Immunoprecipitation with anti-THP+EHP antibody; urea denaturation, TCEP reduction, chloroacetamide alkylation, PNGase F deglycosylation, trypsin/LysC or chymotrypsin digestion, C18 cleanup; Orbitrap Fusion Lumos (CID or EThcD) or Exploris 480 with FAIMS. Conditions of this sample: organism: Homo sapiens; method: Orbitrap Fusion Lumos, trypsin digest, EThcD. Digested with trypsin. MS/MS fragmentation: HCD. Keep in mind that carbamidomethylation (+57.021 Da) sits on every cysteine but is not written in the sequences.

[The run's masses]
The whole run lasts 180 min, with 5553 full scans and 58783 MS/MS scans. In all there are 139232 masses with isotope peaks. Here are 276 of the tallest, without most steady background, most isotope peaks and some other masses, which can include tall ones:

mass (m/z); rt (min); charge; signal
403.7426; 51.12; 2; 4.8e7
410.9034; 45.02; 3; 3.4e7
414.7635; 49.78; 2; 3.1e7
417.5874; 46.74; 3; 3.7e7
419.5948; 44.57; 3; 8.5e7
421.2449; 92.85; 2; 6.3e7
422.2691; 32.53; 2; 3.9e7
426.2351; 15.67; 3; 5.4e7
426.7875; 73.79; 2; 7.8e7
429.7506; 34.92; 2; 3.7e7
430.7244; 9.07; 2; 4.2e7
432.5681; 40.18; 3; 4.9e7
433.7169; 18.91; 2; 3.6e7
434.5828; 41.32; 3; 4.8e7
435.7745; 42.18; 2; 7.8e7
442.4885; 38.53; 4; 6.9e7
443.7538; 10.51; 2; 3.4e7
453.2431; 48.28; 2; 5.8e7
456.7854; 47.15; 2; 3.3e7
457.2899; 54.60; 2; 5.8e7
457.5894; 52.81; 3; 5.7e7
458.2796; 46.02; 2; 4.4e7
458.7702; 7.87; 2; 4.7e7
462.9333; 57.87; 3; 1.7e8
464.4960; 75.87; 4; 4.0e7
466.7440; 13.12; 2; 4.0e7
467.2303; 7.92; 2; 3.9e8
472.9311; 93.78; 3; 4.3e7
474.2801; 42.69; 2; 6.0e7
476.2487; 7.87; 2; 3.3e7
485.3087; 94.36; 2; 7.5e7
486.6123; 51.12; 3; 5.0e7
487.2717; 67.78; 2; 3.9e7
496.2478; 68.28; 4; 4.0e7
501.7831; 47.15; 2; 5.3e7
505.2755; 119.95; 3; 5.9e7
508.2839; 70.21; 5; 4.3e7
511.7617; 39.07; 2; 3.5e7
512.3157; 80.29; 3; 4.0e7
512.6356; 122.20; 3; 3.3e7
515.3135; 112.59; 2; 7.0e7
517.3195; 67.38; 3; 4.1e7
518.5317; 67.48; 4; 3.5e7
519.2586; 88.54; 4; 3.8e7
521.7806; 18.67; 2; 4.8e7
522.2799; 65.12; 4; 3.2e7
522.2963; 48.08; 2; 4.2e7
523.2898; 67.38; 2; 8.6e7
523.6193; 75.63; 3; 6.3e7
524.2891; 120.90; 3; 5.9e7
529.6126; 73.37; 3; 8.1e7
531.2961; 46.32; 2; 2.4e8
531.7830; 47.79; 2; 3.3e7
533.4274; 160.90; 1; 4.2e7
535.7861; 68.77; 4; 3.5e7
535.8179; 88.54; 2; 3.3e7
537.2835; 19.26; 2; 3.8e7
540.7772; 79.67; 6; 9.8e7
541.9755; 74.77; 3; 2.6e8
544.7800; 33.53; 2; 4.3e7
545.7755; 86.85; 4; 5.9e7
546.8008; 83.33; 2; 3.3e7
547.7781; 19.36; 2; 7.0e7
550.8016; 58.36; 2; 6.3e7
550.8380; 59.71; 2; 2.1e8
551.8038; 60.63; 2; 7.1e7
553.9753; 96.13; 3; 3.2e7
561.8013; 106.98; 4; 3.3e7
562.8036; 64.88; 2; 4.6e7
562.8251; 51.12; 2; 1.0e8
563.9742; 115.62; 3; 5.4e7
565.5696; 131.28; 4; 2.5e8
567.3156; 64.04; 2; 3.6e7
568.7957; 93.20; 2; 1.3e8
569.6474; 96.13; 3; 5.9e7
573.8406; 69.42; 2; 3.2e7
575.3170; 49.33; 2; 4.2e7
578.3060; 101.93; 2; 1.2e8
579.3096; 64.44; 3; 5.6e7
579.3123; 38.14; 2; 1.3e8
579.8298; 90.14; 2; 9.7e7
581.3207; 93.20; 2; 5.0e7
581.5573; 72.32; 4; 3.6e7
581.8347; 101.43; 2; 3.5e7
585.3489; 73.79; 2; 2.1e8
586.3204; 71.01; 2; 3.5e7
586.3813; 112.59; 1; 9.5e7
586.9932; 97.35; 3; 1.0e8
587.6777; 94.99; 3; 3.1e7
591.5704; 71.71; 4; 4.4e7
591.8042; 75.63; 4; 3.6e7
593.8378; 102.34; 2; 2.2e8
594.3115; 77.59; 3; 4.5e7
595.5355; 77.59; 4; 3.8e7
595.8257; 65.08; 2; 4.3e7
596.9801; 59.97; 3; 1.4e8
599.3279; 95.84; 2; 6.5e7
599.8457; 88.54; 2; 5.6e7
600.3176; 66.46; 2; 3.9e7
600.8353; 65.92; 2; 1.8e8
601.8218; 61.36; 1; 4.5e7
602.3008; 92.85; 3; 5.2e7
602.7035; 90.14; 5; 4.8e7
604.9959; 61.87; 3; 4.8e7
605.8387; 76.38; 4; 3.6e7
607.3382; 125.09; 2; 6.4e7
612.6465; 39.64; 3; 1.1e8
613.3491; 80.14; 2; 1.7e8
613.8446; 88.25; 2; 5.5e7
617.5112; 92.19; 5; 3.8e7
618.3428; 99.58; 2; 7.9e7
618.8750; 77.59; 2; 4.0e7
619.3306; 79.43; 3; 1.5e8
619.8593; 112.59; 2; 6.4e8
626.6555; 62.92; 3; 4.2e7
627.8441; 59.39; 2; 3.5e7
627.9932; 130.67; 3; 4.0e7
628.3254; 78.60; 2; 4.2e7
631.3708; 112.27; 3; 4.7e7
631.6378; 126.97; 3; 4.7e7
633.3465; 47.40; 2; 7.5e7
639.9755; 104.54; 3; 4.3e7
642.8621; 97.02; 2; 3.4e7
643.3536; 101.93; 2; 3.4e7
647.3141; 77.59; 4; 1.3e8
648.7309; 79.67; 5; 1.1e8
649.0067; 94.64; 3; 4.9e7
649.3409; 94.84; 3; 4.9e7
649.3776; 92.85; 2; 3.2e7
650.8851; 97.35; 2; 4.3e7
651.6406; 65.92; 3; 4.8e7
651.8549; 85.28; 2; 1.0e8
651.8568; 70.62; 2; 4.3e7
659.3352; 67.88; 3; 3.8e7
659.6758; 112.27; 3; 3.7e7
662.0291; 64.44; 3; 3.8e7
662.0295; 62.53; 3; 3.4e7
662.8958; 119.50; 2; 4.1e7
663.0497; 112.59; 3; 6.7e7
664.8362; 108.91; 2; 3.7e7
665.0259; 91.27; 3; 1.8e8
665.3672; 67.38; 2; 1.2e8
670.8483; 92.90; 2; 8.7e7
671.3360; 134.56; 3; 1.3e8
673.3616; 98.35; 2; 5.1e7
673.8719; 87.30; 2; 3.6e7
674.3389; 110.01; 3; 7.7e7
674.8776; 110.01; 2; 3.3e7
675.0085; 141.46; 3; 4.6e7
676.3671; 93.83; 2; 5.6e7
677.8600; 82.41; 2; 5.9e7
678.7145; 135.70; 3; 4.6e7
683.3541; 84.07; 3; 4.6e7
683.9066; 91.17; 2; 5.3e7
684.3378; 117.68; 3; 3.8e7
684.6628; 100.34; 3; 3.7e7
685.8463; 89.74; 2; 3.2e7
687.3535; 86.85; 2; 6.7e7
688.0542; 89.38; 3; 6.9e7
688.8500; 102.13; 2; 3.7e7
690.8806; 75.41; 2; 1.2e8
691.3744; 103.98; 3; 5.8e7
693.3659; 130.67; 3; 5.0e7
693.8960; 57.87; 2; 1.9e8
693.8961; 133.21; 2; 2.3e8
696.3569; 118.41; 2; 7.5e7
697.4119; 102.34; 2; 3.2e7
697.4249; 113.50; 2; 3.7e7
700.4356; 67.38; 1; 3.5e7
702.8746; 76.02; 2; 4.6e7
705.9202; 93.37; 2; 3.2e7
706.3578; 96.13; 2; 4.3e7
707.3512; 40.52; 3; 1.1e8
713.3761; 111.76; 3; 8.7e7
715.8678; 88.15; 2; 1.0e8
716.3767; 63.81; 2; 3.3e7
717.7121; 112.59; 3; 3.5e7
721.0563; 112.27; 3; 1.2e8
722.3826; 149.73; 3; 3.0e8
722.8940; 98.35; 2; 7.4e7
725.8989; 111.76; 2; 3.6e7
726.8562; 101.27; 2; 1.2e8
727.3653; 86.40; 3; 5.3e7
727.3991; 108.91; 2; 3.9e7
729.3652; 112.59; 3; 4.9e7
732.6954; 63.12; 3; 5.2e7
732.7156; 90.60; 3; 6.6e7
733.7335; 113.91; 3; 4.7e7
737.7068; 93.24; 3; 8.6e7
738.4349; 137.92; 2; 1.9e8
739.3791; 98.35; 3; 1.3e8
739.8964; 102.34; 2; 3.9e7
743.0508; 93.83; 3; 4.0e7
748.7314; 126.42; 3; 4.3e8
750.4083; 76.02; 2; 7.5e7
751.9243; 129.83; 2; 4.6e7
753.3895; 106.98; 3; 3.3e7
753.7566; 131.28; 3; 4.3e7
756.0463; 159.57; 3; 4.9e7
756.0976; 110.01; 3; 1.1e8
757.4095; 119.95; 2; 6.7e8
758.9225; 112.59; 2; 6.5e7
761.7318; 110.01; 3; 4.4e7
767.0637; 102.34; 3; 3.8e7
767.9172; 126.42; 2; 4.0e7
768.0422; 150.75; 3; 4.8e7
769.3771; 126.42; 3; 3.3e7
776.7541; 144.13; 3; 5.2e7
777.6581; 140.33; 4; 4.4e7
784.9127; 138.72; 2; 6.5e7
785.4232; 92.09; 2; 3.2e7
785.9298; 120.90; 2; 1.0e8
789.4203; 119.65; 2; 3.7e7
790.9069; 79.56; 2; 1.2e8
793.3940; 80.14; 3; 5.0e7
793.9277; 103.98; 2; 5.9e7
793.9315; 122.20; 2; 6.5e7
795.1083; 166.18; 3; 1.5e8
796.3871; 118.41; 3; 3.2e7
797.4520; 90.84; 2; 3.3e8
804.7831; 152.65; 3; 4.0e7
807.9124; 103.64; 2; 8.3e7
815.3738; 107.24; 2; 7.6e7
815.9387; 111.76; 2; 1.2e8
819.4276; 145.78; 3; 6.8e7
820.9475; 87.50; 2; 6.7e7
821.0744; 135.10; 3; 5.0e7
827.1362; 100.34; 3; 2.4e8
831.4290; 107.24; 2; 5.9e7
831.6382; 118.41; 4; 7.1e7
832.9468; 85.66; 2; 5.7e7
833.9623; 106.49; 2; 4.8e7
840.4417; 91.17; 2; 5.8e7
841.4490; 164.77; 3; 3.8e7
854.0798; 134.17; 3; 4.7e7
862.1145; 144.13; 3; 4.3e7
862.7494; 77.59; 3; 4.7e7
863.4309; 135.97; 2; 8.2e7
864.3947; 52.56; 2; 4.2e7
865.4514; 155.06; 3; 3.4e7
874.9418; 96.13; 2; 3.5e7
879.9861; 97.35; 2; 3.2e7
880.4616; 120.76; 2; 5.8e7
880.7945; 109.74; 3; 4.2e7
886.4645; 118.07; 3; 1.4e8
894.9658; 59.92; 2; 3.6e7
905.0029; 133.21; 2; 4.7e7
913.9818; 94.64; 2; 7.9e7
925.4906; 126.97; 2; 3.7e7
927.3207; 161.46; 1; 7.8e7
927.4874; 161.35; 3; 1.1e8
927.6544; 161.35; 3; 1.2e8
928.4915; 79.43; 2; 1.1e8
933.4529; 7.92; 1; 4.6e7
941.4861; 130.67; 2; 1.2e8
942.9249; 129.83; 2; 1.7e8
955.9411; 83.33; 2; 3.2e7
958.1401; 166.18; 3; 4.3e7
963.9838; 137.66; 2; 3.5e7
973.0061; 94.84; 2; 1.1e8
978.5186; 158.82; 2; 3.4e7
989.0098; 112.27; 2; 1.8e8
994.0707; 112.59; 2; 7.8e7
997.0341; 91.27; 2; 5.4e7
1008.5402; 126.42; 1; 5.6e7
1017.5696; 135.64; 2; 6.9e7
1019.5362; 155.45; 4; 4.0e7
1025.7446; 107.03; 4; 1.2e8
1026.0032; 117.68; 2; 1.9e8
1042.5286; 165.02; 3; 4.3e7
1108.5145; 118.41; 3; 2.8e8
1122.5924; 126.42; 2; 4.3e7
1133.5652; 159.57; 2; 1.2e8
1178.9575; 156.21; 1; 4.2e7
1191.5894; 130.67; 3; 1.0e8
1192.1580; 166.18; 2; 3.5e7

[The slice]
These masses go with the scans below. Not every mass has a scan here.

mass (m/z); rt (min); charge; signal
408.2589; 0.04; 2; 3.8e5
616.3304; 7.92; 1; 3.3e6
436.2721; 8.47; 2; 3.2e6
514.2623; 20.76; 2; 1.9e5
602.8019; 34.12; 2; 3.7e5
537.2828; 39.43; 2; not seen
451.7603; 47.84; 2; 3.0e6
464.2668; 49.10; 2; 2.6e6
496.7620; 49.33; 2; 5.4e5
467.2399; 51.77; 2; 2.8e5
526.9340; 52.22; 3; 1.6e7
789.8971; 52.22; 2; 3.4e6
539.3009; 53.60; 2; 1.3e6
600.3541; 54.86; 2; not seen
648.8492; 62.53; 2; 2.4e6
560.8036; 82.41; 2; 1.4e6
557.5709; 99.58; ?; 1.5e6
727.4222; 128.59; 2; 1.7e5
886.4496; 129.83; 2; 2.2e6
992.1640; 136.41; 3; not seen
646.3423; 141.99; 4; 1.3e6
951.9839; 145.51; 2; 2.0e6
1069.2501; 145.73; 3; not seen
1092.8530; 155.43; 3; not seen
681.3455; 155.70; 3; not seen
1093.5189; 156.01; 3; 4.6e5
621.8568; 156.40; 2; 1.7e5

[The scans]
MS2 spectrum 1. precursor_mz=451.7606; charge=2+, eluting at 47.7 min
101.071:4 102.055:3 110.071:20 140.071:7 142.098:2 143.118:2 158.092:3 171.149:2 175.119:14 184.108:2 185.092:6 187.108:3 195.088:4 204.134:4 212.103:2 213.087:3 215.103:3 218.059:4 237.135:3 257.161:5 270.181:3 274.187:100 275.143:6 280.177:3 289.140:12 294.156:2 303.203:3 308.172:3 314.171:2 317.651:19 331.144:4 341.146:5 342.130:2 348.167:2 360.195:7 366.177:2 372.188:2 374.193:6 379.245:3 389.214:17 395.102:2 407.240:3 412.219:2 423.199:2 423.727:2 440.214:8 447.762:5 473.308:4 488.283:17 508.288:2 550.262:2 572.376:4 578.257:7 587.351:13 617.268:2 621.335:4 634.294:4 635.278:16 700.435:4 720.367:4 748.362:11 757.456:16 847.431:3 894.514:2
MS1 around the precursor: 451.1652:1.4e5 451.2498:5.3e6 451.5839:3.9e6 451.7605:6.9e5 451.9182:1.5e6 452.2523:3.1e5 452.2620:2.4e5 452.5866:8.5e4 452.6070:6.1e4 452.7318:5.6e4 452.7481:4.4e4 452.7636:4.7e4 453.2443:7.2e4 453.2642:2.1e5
Annotated peaks: y2 (204.134); y3 (303.203); y5 (473.308); y6 (572.376); b2 (218.059); b3 (331.144); y2-NH3 (187.108)
Best hit: CGIVGIVGK (confidence 90%)
Further peaks fit a co-eluting peptide: QTEVHGLVVDVR, charge 3, m/z 451.25; its peaks: y1 (175.119); y2 (274.187); y3 (389.214); y4 (488.283); y5 (587.351); y6 (700.435); y7 (757.456); y8 (894.514)

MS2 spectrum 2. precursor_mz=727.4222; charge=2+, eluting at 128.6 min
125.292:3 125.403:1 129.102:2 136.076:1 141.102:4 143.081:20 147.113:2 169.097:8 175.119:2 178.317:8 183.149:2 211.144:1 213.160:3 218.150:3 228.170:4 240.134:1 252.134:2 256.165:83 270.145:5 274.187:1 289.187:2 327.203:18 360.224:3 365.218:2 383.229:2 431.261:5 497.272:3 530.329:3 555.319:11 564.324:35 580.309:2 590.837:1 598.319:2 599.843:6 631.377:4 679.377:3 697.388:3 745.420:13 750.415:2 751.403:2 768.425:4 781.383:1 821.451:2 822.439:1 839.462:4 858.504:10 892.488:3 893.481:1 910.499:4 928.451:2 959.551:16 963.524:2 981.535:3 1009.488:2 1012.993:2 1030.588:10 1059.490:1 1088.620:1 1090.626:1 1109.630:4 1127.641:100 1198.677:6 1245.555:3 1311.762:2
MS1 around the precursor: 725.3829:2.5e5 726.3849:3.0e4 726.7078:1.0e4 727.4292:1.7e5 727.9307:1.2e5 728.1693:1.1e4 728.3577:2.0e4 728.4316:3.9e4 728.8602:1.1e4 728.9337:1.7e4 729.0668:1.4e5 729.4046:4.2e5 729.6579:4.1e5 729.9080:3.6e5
Annotated peaks: y1 (147.113); y2 (218.150); y3 (289.187); y4 (360.224); y5 (431.261); y6 (530.329); y7 (631.377); y8 (745.420); y9 (858.504); y10 (959.551); y11 (1030.588); y12 (1127.641); y12^2 (564.324); y13 (1198.677); y13^2 (599.843); y14 (1311.762); b1 (143.081); b2 (256.165); b3 (327.203); y1-H2O (129.102); y12-H2O (1109.630); y12-H2O^2 (555.319); y13-H2O^2 (590.837); a2 (228.170); int(AP-CO) (141.102); int(AP) (169.097); int(APA) (240.134); int(PAT-H2O) (252.134); int(PAT) (270.145); int(PATL) (383.229); int(PATLN) (497.272); int(PATLNT) (598.319)
Best hit: [+43.0058]-VLAPATLNTVAAAAK (confidence 85%)

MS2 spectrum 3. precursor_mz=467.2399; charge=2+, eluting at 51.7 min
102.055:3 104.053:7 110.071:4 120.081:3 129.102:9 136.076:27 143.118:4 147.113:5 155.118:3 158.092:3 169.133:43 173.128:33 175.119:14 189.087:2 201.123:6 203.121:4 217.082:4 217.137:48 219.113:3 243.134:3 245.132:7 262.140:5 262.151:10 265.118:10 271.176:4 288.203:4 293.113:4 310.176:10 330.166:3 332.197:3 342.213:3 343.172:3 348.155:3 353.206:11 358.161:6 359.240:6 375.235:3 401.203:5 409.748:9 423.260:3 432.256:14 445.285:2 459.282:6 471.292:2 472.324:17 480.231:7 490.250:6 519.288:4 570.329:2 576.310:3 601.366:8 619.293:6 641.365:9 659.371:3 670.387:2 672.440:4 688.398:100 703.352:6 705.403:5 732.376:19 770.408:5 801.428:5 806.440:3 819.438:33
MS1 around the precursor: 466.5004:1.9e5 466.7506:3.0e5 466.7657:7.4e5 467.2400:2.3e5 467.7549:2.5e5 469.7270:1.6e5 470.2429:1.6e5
Annotated peaks: y1 (147.113); y2 (310.176); y3 (423.260); y4 (570.329); y5 (641.365); y6 (770.408); b2 (293.113); y1-H2O (129.102); a2 (265.118); Imm-E (102.055); Imm-F (120.081); Imm-Y (136.076)
Best hit: YEAFIYK (confidence 90%)
Further peaks fit a co-eluting peptide: IMSEIAIR, charge 2, m/z 466.77; its peaks: y1 (175.119); b2 (245.132); y2 (288.203); y3 (359.240); y4 (472.324); y5 (601.366); y6 (688.398); y7 (819.438)

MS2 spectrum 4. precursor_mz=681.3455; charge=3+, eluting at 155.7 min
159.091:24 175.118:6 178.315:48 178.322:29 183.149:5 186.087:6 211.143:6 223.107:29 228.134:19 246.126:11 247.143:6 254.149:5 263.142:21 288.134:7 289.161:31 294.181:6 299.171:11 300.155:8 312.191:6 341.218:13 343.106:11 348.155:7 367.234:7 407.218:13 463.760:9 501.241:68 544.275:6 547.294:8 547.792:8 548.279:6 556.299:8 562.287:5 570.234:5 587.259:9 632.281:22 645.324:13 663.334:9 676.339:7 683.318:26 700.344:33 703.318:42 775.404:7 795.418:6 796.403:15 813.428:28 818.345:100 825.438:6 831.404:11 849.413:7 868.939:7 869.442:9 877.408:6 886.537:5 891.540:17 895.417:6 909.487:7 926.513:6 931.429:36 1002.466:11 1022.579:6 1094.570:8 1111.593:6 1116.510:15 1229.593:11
Annotated peaks: y1 (175.118); y3 (289.161); y5 (501.241); y6 (632.281); y7 (703.318); y8 (818.345); y9 (931.429); y10 (1002.466); y11 (1116.510); y12 (1229.593); b5 (587.259); b6 (700.344); b7 (813.428); b8 (926.513); b10 (1111.593); y13-NH3^2 (663.334); b3-NH3 (343.106); b5-NH3 (570.234); b6-NH3 (683.318); b7-H2O (795.418); b7-NH3 (796.403); b8-NH3 (909.487); b10-NH3 (1094.570); int(NA) (186.087); int(LN) (228.134); int(LNA) (299.171); int(AID) (300.155); int(LNL) (341.218)
Best hit: QACLNLILNAIDAMPDGGR (confidence 99%)

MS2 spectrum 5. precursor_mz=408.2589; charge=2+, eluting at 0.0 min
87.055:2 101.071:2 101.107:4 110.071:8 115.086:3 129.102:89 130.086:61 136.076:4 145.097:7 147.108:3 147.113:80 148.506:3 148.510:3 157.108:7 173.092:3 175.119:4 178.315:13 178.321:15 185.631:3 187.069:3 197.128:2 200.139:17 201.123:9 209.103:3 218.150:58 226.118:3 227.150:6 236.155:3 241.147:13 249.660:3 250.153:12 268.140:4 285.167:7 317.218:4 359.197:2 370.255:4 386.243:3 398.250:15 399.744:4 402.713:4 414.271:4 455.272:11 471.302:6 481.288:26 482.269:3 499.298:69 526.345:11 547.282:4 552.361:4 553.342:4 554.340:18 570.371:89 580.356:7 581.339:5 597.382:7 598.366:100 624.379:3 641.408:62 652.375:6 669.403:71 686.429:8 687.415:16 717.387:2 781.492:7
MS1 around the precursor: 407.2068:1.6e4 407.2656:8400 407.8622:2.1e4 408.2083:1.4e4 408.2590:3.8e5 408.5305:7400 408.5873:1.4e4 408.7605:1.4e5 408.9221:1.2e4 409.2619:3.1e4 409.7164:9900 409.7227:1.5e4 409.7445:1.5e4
Annotated peaks: y1 (147.113); y2 (218.150); y3 (317.218); b2 (285.167); b3 (398.250); b4 (499.298); b4^2 (250.153); b5 (598.366); b6 (669.403); y1-H2O (129.102); y1-NH3 (130.086); y2-H2O (200.139); y2-NH3 (201.123); b2-NH3 (268.140); b4-H2O (481.288); b4-NH3 (482.269); b4-H2O^2 (241.147); b5-H2O (580.356); b5-NH3 (581.339); b6-NH3 (652.375); a3 (370.255); a4 (471.302); a5 (570.371); a6 (641.408); precursor-NH3^2 (399.744); Imm-Q (101.071); Imm-K (101.107)
Best hit: RQLTVAK (confidence 99%)

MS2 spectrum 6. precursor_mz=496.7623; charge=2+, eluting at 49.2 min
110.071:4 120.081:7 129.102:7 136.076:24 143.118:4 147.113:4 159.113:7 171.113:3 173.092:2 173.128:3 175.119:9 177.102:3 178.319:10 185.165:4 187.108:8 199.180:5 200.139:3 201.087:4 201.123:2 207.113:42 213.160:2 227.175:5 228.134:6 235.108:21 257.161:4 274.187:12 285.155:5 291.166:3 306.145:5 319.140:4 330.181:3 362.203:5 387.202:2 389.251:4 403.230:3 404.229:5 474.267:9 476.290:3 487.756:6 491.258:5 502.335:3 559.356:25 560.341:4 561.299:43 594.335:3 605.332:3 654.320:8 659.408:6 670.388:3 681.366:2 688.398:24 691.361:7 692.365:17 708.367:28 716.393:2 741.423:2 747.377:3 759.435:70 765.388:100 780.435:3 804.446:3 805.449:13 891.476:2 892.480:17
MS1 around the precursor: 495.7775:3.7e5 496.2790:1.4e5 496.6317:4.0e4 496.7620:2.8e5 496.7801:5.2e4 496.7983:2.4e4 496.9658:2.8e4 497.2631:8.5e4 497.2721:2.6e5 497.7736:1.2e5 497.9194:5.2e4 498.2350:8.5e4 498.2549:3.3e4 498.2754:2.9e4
Annotated peaks: y1 (175.119); y2 (274.187); y3 (403.230); y4 (474.267); y5 (561.299); y6 (708.367); y7 (765.388); b3 (228.134); b4 (285.155); y2-NH3 (257.161); y7-H2O (747.377); a3 (200.139); precursor-H2O^2 (487.756); int(FSA) (306.145); Imm-F (120.081)
Best hit: GGIGFSAEVR (confidence 99%)
Further peaks fit a co-eluting peptide: VSLSEIAGSK, charge 2, m/z 495.78; its peaks: y1 (147.113); b2 (187.108); y3 (291.166); y4 (362.203); y7 (691.361); y8 (804.446); y9 (891.476)

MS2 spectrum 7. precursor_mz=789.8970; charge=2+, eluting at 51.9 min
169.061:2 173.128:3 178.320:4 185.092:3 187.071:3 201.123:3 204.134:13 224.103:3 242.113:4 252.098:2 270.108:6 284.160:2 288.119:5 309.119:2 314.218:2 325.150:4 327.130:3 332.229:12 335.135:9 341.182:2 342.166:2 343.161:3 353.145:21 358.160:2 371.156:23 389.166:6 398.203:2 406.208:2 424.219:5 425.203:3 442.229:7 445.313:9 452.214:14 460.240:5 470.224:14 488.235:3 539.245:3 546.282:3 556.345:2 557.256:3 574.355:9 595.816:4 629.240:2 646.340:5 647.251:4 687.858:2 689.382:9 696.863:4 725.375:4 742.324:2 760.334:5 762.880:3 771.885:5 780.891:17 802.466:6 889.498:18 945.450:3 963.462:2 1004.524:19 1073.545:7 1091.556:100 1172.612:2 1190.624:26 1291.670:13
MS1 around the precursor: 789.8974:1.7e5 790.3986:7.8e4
Annotated peaks: y2 (204.134); y3 (332.229); y4 (445.313); y5 (574.355); y6 (689.382); y7 (802.466); y8 (889.498); y9 (1004.524); y10 (1091.556); y10^2 (546.282); y11 (1190.624); y11^2 (595.816); y12 (1291.670); y12^2 (646.340); y13^2 (696.863); y14^2 (725.375); b2 (187.071); b3 (288.119); b4 (389.166); b5 (488.235); y3-H2O (314.218); y5-H2O (556.345); y10-H2O (1073.545); y11-H2O (1172.612); y13-H2O^2 (687.858); b2-H2O (169.061); b3-H2O (270.108); b4-H2O (371.156); b5-H2O (470.224); b6-H2O (557.256); a5 (460.240); precursor-H2O^2 (780.891); int(TV-CO) (173.128); int(TV) (201.123); int(LDE) (358.160)
Best hit: EGTTVSDSLDELKGK (confidence 99%)

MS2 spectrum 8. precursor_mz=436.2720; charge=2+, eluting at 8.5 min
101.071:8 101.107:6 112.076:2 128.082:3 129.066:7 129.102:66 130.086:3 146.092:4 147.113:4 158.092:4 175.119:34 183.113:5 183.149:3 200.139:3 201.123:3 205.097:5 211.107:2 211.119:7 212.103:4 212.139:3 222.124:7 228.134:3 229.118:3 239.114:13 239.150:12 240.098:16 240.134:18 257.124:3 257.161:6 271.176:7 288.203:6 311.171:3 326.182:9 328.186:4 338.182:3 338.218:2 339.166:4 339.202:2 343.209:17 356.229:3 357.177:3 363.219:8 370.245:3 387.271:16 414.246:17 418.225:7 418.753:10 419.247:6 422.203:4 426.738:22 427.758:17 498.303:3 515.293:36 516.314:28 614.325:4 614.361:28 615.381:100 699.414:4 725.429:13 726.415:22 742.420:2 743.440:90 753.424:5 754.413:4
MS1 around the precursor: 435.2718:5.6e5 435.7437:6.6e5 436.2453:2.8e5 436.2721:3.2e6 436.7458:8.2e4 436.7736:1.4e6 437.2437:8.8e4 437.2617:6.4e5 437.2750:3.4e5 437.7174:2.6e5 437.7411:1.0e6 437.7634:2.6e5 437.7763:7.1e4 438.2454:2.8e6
Annotated peaks: y1 (175.119); y2 (288.203); y3 (387.271); y4 (516.314); y5 (615.381); y6 (743.440); b2 (257.161); b3 (356.229); y1-NH3 (158.092); y2-NH3 (271.176); y3-NH3 (370.245); y4-H2O (498.303); y6-H2O (725.429); y6-NH3 (726.415); y6-H2O^2 (363.219); b2-H2O (239.150); b2-NH3 (240.134); b3-H2O (338.218); b3-NH3 (339.202); a1 (101.107); precursor-NH3^2 (427.758); int(QV-CO) (200.139); int(VE-CO) (201.123); int(VE-H2O) (211.107); int(QV) (228.134); int(VE) (229.118); int(VEV) (328.186); int(QVE-H2O) (339.166); int(QVE) (357.177); Imm-Q (101.071)
Best hit: KQVEVLR (confidence 99%)
Further peaks fit a co-eluting peptide: QQVTAPAR, charge 2, m/z 435.74; its peaks: b2 (257.124); y3 (343.209); y4 (414.246); y5 (515.293); y6 (614.361); y7 (742.420)

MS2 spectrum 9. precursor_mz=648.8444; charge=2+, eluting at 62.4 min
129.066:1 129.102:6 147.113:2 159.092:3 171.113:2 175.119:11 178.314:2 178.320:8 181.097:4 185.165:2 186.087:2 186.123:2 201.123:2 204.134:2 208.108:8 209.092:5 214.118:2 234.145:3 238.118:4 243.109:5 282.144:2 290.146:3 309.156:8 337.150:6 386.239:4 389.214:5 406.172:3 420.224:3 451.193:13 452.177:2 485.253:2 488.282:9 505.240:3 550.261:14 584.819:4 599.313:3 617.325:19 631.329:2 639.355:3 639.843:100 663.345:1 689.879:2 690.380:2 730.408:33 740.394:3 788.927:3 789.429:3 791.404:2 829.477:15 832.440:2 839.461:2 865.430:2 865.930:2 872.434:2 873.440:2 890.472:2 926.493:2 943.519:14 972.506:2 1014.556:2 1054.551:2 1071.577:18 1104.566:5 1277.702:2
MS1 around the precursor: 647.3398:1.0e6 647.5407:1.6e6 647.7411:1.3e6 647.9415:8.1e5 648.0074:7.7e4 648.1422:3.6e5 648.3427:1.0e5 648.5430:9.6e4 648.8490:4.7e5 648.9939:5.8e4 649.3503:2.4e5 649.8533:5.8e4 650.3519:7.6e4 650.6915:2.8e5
Annotated peaks: y1 (175.119); y2 (290.146); y3 (389.214); y4 (488.282); y5 (617.325); y6 (730.408); y7 (829.477); y8 (943.519); y9 (1014.556); y10 (1071.577); y11^2 (584.819); y5-H2O (599.313); y8-NH3 (926.493); y10-NH3 (1054.551); b2-H2O (208.108); b2-NH3 (209.092); b4-NH3 (337.150); b5-NH3 (451.193); b6-NH3 (550.261); b7-NH3 (663.345); b8-H2O (791.404); b9-H2O (890.472); b11-H2O (1104.566); precursor-H2O^2 (639.843); int(GA) (129.066); int(AN) (186.087); int(NV-CO) (186.123); int(NV) (214.118); int(GAN) (243.109)
Best hit: QPGANVIEVVDR (confidence 90%)

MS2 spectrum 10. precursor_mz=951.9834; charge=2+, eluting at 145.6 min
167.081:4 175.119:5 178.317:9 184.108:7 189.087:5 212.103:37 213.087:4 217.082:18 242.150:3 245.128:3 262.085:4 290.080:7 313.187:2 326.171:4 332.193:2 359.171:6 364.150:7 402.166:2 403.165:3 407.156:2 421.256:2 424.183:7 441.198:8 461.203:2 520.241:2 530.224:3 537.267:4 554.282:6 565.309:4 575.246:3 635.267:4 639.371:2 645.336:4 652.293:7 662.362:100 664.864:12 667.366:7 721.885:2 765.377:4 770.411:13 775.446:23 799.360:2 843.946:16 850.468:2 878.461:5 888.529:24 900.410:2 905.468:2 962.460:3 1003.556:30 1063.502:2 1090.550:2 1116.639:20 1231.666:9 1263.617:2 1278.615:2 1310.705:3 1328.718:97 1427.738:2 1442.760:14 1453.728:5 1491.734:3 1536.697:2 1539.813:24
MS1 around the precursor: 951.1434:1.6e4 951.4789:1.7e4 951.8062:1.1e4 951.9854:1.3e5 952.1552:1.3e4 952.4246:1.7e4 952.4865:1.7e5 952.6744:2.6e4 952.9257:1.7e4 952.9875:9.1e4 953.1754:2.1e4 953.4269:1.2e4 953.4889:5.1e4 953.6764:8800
Annotated peaks: y1 (175.119); y3 (421.256); y5 (565.309); y6 (662.362); y7 (775.446); y8 (888.529); y9 (1003.556); y10 (1116.639); y11 (1231.666); y12 (1328.718); y12^2 (664.864); y13 (1442.760); y13^2 (721.885); y14 (1539.813); y14^2 (770.411); y15^2 (843.946); b2 (217.082); b3 (364.150); b4 (461.203); b5 (575.246); b8 (900.410); y6-NH3 (645.336); y12-H2O (1310.705); a2 (189.087); int(PN-CO) (184.108); int(PN) (212.103); int(PD) (213.087); int(FP) (245.128); int(PDL) (326.171); int(FPN) (359.171); int(PNPD) (424.183); int(PDLD) (441.198); int(PNPDL) (537.267); int(PDLDL) (554.282); int(PNPDLD) (652.293); int(PDLDLL) (667.366)
Best hit: SEFPNPDLDLLPGSFVR (confidence 99%)
Further peaks fit a co-eluting peptide: CEICGPDGFTPDKATLDYMVEEGMKGDMLVDGQK, charge 4, m/z 952.43; its peaks: b2 (290.080); y3 (332.193); b3 (403.165); y9 (962.460); y10 (1090.550); y12 (1278.615); y14 (1536.697)

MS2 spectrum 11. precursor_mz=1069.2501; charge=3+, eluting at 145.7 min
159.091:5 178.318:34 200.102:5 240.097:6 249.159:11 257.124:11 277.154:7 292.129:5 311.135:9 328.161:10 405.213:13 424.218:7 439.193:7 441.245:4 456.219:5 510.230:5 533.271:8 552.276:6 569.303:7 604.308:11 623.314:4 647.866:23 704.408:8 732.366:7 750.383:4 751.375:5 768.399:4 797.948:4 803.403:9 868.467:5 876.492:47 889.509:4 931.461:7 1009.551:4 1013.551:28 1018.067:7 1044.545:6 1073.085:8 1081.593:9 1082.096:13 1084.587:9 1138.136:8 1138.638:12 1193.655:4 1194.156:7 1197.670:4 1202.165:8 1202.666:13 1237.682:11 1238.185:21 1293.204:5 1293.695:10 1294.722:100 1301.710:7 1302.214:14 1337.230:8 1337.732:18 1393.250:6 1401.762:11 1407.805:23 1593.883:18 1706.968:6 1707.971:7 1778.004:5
Annotated peaks: y8 (876.492); y9 (1013.551); y10 (1084.587); y11 (1197.670); y12 (1294.722); y12^2 (647.866); y13 (1407.805); y13^2 (704.408); y14 (1593.883); y15 (1706.968); y16 (1778.004); y16^2 (889.509); y19^2 (1081.593); y20^2 (1138.136); y21^2 (1202.165); y22^2 (1237.682); y23^2 (1301.710); y24^2 (1337.230); b2 (277.154); b3 (405.213); b4 (533.271); b5 (604.308); b6 (732.366); b7 (803.403); b8 (931.461); b9 (1044.545); y19-NH3^2 (1073.085); y21-NH3^2 (1193.655); y23-NH3^2 (1293.204); a2 (249.159); int(QA) (200.102); int(QQ) (257.124); int(YQ) (292.129); int(QQA) (328.161); int(QAQI) (441.245); int(QQAQ) (456.219); Imm-W (159.091); y19^2 iso1 (1082.096); y20^2 iso1 (1138.638); y21-NH3^2 iso1 (1194.156); y21^2 iso1 (1202.666); y22^2 iso1 (1238.185); y23-NH3^2 iso1 (1293.695); y23^2 iso1 (1302.214); y24^2 iso1 (1337.732); y15 iso1 (1707.971)
Best hit: LYQQAQAQIQQQALWLPLAHPTAFALTR (confidence 99%)

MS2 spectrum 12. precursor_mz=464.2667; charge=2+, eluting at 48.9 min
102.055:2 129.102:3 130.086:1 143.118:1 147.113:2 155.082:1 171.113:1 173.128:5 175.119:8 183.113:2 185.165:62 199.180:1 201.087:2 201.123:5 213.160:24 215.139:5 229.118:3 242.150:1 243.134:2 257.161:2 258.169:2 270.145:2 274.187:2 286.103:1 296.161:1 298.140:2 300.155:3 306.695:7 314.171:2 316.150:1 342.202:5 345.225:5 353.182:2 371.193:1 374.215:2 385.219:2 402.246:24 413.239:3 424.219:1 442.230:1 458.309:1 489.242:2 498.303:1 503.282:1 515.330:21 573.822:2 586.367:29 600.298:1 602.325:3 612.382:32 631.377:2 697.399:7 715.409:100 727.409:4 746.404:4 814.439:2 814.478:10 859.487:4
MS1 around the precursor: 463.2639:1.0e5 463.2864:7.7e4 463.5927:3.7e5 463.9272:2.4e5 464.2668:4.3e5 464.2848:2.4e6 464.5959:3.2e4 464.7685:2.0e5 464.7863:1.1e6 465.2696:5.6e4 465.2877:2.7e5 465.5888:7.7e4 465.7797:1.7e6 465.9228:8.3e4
Annotated peaks: y1 (175.119); y3 (345.225); y4 (458.309); y5 (515.330); y5^2 (258.169); y6 (612.382); y6^2 (306.695); y7 (727.409); y8 (814.439); b2 (201.123); b3 (316.150); y5-NH3 (498.303); b2-H2O (183.113); b3-H2O (298.140); a2 (173.128)
Best hit: LSDPGIGLR (confidence 99%)
Further peaks fit a co-eluting peptide: LESSLLDKDQLK, charge 3, m/z 463.59; its peaks: y1 (147.113); b2 (243.134); y4 (503.282); y5 (631.377); y6 (746.404); y7 (859.487)

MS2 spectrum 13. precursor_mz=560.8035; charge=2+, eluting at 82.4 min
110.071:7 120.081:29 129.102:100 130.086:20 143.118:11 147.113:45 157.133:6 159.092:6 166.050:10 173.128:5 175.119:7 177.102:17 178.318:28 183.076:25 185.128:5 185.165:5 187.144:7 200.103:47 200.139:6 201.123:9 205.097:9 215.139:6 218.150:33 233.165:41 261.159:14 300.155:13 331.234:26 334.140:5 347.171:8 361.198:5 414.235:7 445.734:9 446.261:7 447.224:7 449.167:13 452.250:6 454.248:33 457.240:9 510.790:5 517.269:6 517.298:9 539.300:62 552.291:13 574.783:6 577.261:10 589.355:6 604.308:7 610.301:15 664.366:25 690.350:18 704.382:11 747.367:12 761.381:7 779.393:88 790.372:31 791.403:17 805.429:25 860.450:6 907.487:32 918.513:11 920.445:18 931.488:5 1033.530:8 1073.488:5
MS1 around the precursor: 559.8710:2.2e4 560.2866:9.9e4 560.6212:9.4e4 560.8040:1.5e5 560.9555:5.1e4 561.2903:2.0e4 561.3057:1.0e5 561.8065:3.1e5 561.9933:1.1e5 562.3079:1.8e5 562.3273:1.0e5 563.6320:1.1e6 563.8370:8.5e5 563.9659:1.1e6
Annotated peaks: y1 (147.113); y2 (218.150); y3 (331.234); y4 (446.261); y5 (517.298); y6 (664.366); y7 (779.393); y8 (907.487); y8^2 (454.248); y9^2 (510.790); b4 (457.240); b5 (604.308); b7 (790.372); y1-H2O (129.102); y1-NH3 (130.086); y2-H2O (200.139); y2-NH3 (201.123); y7-H2O (761.381); y8-NH3^2 (445.734); precursor-NH3^2 (552.291); int(ADI) (300.155); int(DFA) (334.140); int(FADI) (447.224); int(DFAD) (449.167); Imm-F (120.081)
Best hit: [+43.0058]-GLKDFADIAK (confidence 90%)

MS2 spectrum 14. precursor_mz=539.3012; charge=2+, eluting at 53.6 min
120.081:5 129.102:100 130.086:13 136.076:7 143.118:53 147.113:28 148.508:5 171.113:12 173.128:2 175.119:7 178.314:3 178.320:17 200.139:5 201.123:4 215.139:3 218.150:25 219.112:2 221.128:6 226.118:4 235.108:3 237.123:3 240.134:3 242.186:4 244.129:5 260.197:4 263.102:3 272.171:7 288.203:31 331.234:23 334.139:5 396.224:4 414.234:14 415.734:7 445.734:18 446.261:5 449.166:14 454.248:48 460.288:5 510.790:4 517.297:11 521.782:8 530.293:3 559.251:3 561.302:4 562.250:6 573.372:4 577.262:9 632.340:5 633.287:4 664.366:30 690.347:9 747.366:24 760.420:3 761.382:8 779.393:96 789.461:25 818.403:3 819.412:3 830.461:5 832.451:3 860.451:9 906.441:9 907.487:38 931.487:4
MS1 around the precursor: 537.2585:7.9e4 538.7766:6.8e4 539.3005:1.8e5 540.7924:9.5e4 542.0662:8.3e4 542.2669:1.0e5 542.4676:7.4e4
Against scan 13, this peptide measures about 43.00 Da lighter. The peaks in common include scan 13's y3, y4, y5, y6, y7, y8, y8^2 and y9^2. Moved by the same mass: scan 13's b4 to 414.234, b5 to 561.302, b7 to 747.366.
Annotated peaks: y1 (147.113); y2 (218.150); y3 (331.234); y4 (446.261); y5 (517.297); y6 (664.366); y7 (779.393); y8 (907.487); y8^2 (454.248); y9^2 (510.790); b2 (171.113); b4 (414.234); b5 (561.302); b6 (632.340); b7 (747.366); b8 (860.451); b9 (931.487); y1-H2O (129.102); y1-NH3 (130.086); y2-H2O (200.139); y2-NH3 (201.123); y7-H2O (761.382); y8-NH3^2 (445.734); b4-H2O (396.224); a2 (143.118); a8 (832.451); precursor-H2O^2 (530.293); int(FA) (219.112); int(DF-CO) (235.108); int(LK) (242.186); int(KD) (244.129); int(DF) (263.102); int(DFA) (334.139); int(DFAD) (449.166); Imm-F (120.081)
Best hit: GLKDFADIAK (confidence 99%)

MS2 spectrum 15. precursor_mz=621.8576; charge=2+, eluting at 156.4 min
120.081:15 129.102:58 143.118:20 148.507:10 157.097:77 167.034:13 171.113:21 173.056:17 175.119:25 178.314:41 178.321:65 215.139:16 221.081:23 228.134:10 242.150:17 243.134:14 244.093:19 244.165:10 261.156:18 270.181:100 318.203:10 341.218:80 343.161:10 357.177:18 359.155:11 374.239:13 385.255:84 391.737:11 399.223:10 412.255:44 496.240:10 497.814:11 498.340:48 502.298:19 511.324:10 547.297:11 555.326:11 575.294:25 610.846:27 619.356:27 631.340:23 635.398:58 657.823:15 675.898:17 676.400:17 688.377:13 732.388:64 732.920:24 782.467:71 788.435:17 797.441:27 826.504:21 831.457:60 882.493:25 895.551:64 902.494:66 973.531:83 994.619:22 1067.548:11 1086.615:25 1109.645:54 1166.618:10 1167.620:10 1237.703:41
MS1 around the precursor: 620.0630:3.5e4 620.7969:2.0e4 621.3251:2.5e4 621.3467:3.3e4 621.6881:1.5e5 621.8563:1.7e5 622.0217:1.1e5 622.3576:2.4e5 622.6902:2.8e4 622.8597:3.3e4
Annotated peaks: y2 (261.156); y3 (374.239); y4 (502.298); y5 (631.340); y6 (732.388); y7 (831.457); y8 (902.494); y9 (973.531); y10 (1086.615); b1 (157.097); b2 (270.181); b3 (341.218); b4 (412.255); b5 (511.324); a1 (129.102); int(AAV) (242.150); int(TEQ) (359.155)
Best hit: [+43.0058]-IIAAVTEQLNK (confidence 90%)

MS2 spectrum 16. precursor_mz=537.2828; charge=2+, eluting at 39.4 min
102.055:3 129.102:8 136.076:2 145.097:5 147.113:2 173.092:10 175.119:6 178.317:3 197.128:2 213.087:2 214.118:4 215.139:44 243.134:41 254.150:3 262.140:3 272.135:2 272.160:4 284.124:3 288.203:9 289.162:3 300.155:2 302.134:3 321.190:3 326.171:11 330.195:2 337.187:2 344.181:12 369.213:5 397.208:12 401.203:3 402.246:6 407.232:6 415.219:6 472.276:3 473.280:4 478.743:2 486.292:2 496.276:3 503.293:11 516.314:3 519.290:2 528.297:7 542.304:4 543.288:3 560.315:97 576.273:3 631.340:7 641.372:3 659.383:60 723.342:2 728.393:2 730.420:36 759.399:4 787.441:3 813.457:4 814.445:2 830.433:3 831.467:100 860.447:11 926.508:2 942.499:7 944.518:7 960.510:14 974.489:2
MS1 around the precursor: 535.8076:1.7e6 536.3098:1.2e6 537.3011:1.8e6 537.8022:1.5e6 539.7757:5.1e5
Annotated peaks: y1 (175.119); y2 (288.203); y4 (516.314); y5 (631.340); y6 (759.399); y7 (860.447); y8 (974.489); b2 (214.118); y8-H2O^2 (478.743)
Best hit: VNTQDIDLR (confidence 90%)
Further peaks fit a co-eluting peptide: LETAVGTLNR, charge 2, m/z 537.30; its peaks: b2 (243.134); y2 (289.162); b3 (344.181); y3 (402.246); b4 (415.219); y4 (503.293); y5 (560.315); y6 (659.383); y7 (730.420); y8 (831.467); y9 (960.510)

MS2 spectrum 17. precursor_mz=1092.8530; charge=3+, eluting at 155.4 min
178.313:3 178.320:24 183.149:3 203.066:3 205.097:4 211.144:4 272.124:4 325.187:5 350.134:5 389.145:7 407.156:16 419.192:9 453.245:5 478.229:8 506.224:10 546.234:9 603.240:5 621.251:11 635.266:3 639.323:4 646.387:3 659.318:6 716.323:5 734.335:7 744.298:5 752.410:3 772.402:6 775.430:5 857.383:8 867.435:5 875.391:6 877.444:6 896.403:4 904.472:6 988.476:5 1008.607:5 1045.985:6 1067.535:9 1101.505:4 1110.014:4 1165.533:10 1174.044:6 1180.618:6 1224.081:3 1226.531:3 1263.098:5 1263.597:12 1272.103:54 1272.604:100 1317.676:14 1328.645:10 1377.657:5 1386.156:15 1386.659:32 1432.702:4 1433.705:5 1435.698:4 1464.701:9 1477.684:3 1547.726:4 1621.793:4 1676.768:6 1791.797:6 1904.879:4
Annotated peaks: y5 (646.387); y6 (775.430); y7 (904.472); y8 (1067.535); y9 (1180.618); y10 (1317.676); y11 (1432.702); y12 (1547.726); y13 (1676.768); y14 (1791.797); y14^2 (896.403); y15 (1904.879); y16^2 (1045.985); y17^2 (1110.014); y18^2 (1174.044); y20^2 (1272.103); y21^2 (1328.645); y22^2 (1386.156); y23^2 (1435.698); b2 (203.066); b3 (350.134); b4 (407.156); b5 (506.224); b6 (621.251); b7 (734.335); y17-NH3^2 (1101.505); y18-NH3^2 (1165.533); y20-H2O^2 (1263.098); y20-NH3^2 (1263.597); y22-NH3^2 (1377.657); b4-H2O (389.145); b6-H2O (603.240); b7-H2O (716.323); a5 (478.229); int(LP-CO) (183.149); int(FG) (205.097); int(LP) (211.144); int(GVD) (272.124); int(PVQ) (325.187); int(DFGV) (419.192); int(PVQQ) (453.245); int(PVQQW) (639.323); int(PVQQWL) (752.410); y20^2 iso1 (1272.604); y22^2 iso1 (1386.659); y11 iso1 (1433.705)
Best hit: SDFGVDLPVQQWLDEDDHLYEETLREK (confidence 99%)

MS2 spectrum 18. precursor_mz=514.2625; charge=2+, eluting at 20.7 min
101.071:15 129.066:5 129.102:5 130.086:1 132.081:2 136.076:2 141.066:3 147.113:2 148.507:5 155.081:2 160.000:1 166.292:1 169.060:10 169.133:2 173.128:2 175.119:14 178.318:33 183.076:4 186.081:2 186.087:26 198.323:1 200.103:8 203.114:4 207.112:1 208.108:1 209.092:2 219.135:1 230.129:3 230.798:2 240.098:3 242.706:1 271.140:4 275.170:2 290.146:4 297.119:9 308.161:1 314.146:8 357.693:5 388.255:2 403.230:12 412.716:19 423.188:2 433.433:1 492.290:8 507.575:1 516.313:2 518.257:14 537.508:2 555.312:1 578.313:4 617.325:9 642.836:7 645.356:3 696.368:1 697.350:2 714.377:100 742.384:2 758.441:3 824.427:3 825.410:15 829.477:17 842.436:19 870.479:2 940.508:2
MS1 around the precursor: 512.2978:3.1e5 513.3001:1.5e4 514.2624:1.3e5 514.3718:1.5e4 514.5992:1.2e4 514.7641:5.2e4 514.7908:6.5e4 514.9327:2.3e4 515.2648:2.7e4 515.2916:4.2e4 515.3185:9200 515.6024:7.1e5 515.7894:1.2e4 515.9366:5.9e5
Annotated peaks: y1 (175.119); y2 (290.146); y3 (403.230); y4 (518.257); y5 (617.325); y6 (714.377); y6^2 (357.693); y7 (842.436); b2 (186.087); b3 (314.146); y6-H2O (696.368); y6-NH3 (697.350); y7-H2O (824.427); y7-NH3 (825.410); y7-H2O^2 (412.716); b2-NH3 (169.060); b3-NH3 (297.119); Imm-Q (101.071)
Best hit: GQQPVDIDR (confidence 99%)

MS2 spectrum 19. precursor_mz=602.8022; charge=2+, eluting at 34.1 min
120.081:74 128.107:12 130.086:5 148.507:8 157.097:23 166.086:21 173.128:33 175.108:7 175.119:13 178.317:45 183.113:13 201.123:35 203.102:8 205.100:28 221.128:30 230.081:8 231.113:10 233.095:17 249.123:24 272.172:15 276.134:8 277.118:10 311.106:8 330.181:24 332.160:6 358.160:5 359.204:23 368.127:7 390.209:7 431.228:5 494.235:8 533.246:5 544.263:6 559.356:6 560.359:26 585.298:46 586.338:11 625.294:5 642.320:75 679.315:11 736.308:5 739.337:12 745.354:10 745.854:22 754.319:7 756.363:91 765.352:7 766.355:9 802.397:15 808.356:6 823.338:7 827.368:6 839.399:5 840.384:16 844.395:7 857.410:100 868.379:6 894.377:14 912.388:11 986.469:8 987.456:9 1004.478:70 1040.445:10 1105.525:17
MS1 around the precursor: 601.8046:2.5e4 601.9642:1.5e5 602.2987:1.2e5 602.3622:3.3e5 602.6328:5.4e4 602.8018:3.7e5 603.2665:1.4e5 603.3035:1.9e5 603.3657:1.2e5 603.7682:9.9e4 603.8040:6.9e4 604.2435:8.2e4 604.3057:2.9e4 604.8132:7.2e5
Annotated peaks: y1 (175.119); y2 (272.172); y3 (359.204); y5 (585.298); y6 (642.320); y7 (756.363); y8 (857.410); y9 (1004.478); y10 (1105.525); b2 (201.123); y6-NH3 (625.294); y7-NH3 (739.337); y8-H2O (839.399); y8-NH3 (840.384); y9-H2O (986.469); y9-NH3 (987.456); y10-H2O^2 (544.263); b2-H2O (183.113); b3-H2O (330.181); b4-H2O (431.228); a2 (173.128); int(TF-CO) (221.128); int(TF-H2O) (231.113); int(TF) (249.123); Imm-F (120.081)
Best hit: VTFTNGPESPR (confidence 99%)

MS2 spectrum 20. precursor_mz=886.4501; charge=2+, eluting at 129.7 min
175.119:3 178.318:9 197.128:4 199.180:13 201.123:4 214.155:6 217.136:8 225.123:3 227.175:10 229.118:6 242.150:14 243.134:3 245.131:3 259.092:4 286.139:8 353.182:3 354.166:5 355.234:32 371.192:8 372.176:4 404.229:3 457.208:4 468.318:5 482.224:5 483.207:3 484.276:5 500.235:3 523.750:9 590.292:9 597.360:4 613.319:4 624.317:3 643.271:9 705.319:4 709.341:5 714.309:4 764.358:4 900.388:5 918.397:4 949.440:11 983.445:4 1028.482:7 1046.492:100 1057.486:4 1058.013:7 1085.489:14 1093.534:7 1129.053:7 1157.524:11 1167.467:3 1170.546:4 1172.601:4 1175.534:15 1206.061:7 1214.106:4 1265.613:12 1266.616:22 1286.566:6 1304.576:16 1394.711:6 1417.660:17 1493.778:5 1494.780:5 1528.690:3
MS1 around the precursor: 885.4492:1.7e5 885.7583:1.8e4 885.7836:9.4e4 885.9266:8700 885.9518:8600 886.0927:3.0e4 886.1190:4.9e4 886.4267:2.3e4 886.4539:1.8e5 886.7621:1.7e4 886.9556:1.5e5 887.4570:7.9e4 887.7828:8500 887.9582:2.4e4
Annotated peaks: y3 (404.229); y5 (590.292); y6 (705.319); y8 (949.440); y9 (1046.492); y9^2 (523.750); y10 (1175.534); y11 (1304.576); y12 (1417.660); y12^2 (709.341); b2 (227.175); b3 (355.234); b4 (468.318); b5 (597.360); y9-H2O (1028.482); y10-H2O (1157.524); y11-H2O (1286.566); y13-NH3 (1528.690); y13-H2O^2 (764.358); a2 (199.180); int(IQ-CO) (214.155); int(LE-H2O) (225.123); int(IQ) (242.150); int(LE) (243.134); int(EE) (259.092); int(QLE-H2O) (353.182); int(LEE-H2O) (354.166); int(QLE) (371.192); int(LEE) (372.176); int(PPFD) (457.208); int(IQLE) (484.276); int(QLEE) (500.235); int(PPFDAD) (643.271)
Best hit: LIQLEEPPFDADAWK (confidence 99%)

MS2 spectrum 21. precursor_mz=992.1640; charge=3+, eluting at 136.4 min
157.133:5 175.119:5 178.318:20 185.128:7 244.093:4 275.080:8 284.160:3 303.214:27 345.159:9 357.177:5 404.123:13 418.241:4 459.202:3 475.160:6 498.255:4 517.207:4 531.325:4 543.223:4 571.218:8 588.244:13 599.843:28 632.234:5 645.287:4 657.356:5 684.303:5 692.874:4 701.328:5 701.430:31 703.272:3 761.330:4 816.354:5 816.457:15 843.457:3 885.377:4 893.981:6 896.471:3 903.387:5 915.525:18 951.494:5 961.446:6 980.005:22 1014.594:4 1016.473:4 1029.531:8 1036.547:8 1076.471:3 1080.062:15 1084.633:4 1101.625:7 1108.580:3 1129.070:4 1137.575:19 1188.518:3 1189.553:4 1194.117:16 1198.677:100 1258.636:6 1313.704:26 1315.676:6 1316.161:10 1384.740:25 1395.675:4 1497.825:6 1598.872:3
Annotated peaks: y1 (175.119); y2 (303.214); y3 (418.241); y4 (531.325); y6 (701.430); y7 (816.457); y8 (915.525); y9 (1014.594); y10 (1101.625); y11 (1198.677); y11^2 (599.843); y12 (1313.704); y12^2 (657.356); y13 (1384.740); y13^2 (692.874); y14 (1497.825); y15 (1598.872); y16^2 (843.457); y17^2 (893.981); y18^2 (951.494); y19^2 (980.005); y20^2 (1036.547); y21^2 (1080.062); y22^2 (1137.575); y23^2 (1194.117); y24^2 (1258.636); y26^2 (1395.675); b2 (185.128); b3 (345.159); b4 (459.202); b5 (588.244); b6 (701.328); b7 (816.354); b8 (903.387); b9 (1016.473); b11 (1188.518); y22-NH3^2 (1129.070); b5-NH3 (571.218); b6-NH3 (684.303); b8-H2O (885.377); a2 (157.133); int(NE) (244.093); int(CN) (275.080); int(PSV) (284.160); int(NEL) (357.177); int(CNE) (404.123); int(ACNE) (475.160); int(PSVVD) (498.255); int(CNEL) (517.207)
Best hit: IACNELDSLGDTSTLADPSVVDGLIDKR (confidence 99%)

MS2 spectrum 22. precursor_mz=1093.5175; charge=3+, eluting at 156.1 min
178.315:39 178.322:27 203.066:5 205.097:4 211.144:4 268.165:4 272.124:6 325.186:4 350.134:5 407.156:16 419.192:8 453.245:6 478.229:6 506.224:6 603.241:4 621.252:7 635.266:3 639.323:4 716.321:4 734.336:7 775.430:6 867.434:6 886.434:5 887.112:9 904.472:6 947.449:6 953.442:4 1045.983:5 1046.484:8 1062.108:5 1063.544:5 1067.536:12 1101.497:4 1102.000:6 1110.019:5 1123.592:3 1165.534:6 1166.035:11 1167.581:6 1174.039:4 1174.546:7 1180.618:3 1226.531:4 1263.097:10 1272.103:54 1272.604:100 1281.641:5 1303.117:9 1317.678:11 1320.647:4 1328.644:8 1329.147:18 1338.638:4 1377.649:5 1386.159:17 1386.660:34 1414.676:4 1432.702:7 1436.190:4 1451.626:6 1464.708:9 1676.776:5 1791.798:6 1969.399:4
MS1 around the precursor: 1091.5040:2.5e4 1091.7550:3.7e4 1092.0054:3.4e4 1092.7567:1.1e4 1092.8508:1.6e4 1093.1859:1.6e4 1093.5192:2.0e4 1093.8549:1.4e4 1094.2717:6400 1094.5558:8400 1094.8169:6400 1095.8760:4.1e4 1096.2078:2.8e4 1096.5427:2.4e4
Annotated peaks: y6 (775.430); y7 (904.472); y8 (1067.536); y9 (1180.618); y10 (1317.678); y11 (1432.702); y13 (1676.776); y14 (1791.798); y16^2 (1045.983); y17^2 (1110.019); y18^2 (1174.039); y20^2 (1272.103); y21^2 (1328.644); y22^2 (1386.159); b2 (203.066); b3 (350.134); b4 (407.156); b5 (506.224); b6 (621.252); b7 (734.336); y17-NH3^2 (1101.497); y18-NH3^2 (1165.534); y20-H2O^2 (1263.097); y22-NH3^2 (1377.649); b6-H2O (603.241); b7-H2O (716.321); a5 (478.229); int(GVD) (272.124); int(PVQ) (325.186); int(DFGV) (419.192); int(PVQQ) (453.245); int(PVQQW) (639.323); y16^2 iso1 (1046.484); y17-NH3^2 iso1 (1102.000); y18-NH3^2 iso1 (1166.035); y18^2 iso1 (1174.546); y20^2 iso1 (1272.604); y21^2 iso1 (1329.147); y22^2 iso1 (1386.660)
Best hit: SDFGVDLPVQQWLDEDDHLYEETLREK with an M+2 precursor (confidence 90%); SDFGVDLPVQ[+0.9840]QWLDEDDHLYEETLREK with an M+1 precursor (confidence 5%)

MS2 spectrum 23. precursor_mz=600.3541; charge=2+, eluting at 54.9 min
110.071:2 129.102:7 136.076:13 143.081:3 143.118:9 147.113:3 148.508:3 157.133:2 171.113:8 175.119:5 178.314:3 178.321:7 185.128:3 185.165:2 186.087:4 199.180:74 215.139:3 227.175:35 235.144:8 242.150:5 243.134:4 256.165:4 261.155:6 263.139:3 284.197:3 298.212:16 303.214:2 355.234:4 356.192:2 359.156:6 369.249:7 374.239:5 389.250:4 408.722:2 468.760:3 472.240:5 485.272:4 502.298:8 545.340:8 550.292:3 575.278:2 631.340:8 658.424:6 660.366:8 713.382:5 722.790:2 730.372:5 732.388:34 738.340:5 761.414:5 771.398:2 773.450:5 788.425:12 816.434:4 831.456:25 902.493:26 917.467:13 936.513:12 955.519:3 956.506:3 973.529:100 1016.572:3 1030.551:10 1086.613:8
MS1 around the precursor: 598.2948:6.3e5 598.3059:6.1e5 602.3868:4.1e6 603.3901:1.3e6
Compared with scan 15, this peptide measures about 43.01 Da lighter. The peaks in common include scan 15's y3, y4, y5, y6, y7, y8, y9 and y10. Moved by the same mass: that scan's b2 to 227.175, b3 to 298.212, b4 to 369.249.
Annotated peaks: y1 (147.113); y2 (261.155); y3 (374.239); y4 (502.298); y5 (631.340); y6 (732.388); y7 (831.456); y8 (902.493); y9 (973.529); y10 (1086.613); b2 (227.175); b3 (298.212); b4 (369.249); y1-H2O (129.102); y4-NH3 (485.272); y9-H2O (955.519); y9-NH3 (956.506); a2 (199.180); int(AA) (143.081); int(IA-CO) (157.133); int(IA) (185.128); int(QL) (242.150); int(IAA) (256.165); int(IAAV) (355.234); int(QLN) (356.192); int(TEQ) (359.156); int(TEQL) (472.240)
Best hit: IIAAVTEQLNK (confidence 99%)
Further peaks fit a co-eluting peptide: AVLEQDGVTLR, charge 2, m/z 600.83; its peaks: b2 (171.113); y1 (175.119); b3 (284.197); y3 (389.250); y5 (545.340); y6 (660.366); y7 (788.425); y8 (917.467); y9 (1030.551)

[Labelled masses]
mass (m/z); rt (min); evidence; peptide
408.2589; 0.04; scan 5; RQLTVAK
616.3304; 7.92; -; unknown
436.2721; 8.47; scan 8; KQVEVLR
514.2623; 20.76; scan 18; GQQPVDIDR
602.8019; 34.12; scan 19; VTFTNGPESPR
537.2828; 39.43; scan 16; VNTQDIDLR
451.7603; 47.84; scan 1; CGIVGIVGK
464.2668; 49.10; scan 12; LSDPGIGLR
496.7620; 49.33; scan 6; GGIGFSAEVR
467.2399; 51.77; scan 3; YEAFIYK
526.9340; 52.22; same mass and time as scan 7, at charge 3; EGTTVSDSLDELKGK
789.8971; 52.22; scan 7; EGTTVSDSLDELKGK
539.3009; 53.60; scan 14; GLKDFADIAK
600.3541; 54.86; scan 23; IIAAVTEQLNK
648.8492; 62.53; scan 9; QPGANVIEVVDR
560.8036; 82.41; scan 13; [+43.0058]-GLKDFADIAK
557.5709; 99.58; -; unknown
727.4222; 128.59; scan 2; [+43.0058]-VLAPATLNTVAAAAK
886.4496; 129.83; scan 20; LIQLEEPPFDADAWK
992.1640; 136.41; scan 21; IACNELDSLGDTSTLADPSVVDGLIDKR
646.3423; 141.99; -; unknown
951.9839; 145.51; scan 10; SEFPNPDLDLLPGSFVR
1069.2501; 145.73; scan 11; LYQQAQAQIQQQALWLPLAHPTAFALTR
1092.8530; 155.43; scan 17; SDFGVDLPVQQWLDEDDHLYEETLREK
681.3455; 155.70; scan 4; QACLNLILNAIDAMPDGGR
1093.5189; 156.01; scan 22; SDFGVDLPVQQWLDEDDHLYEETLREK with an M+2 precursor
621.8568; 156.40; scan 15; [+43.0058]-IIAAVTEQLNK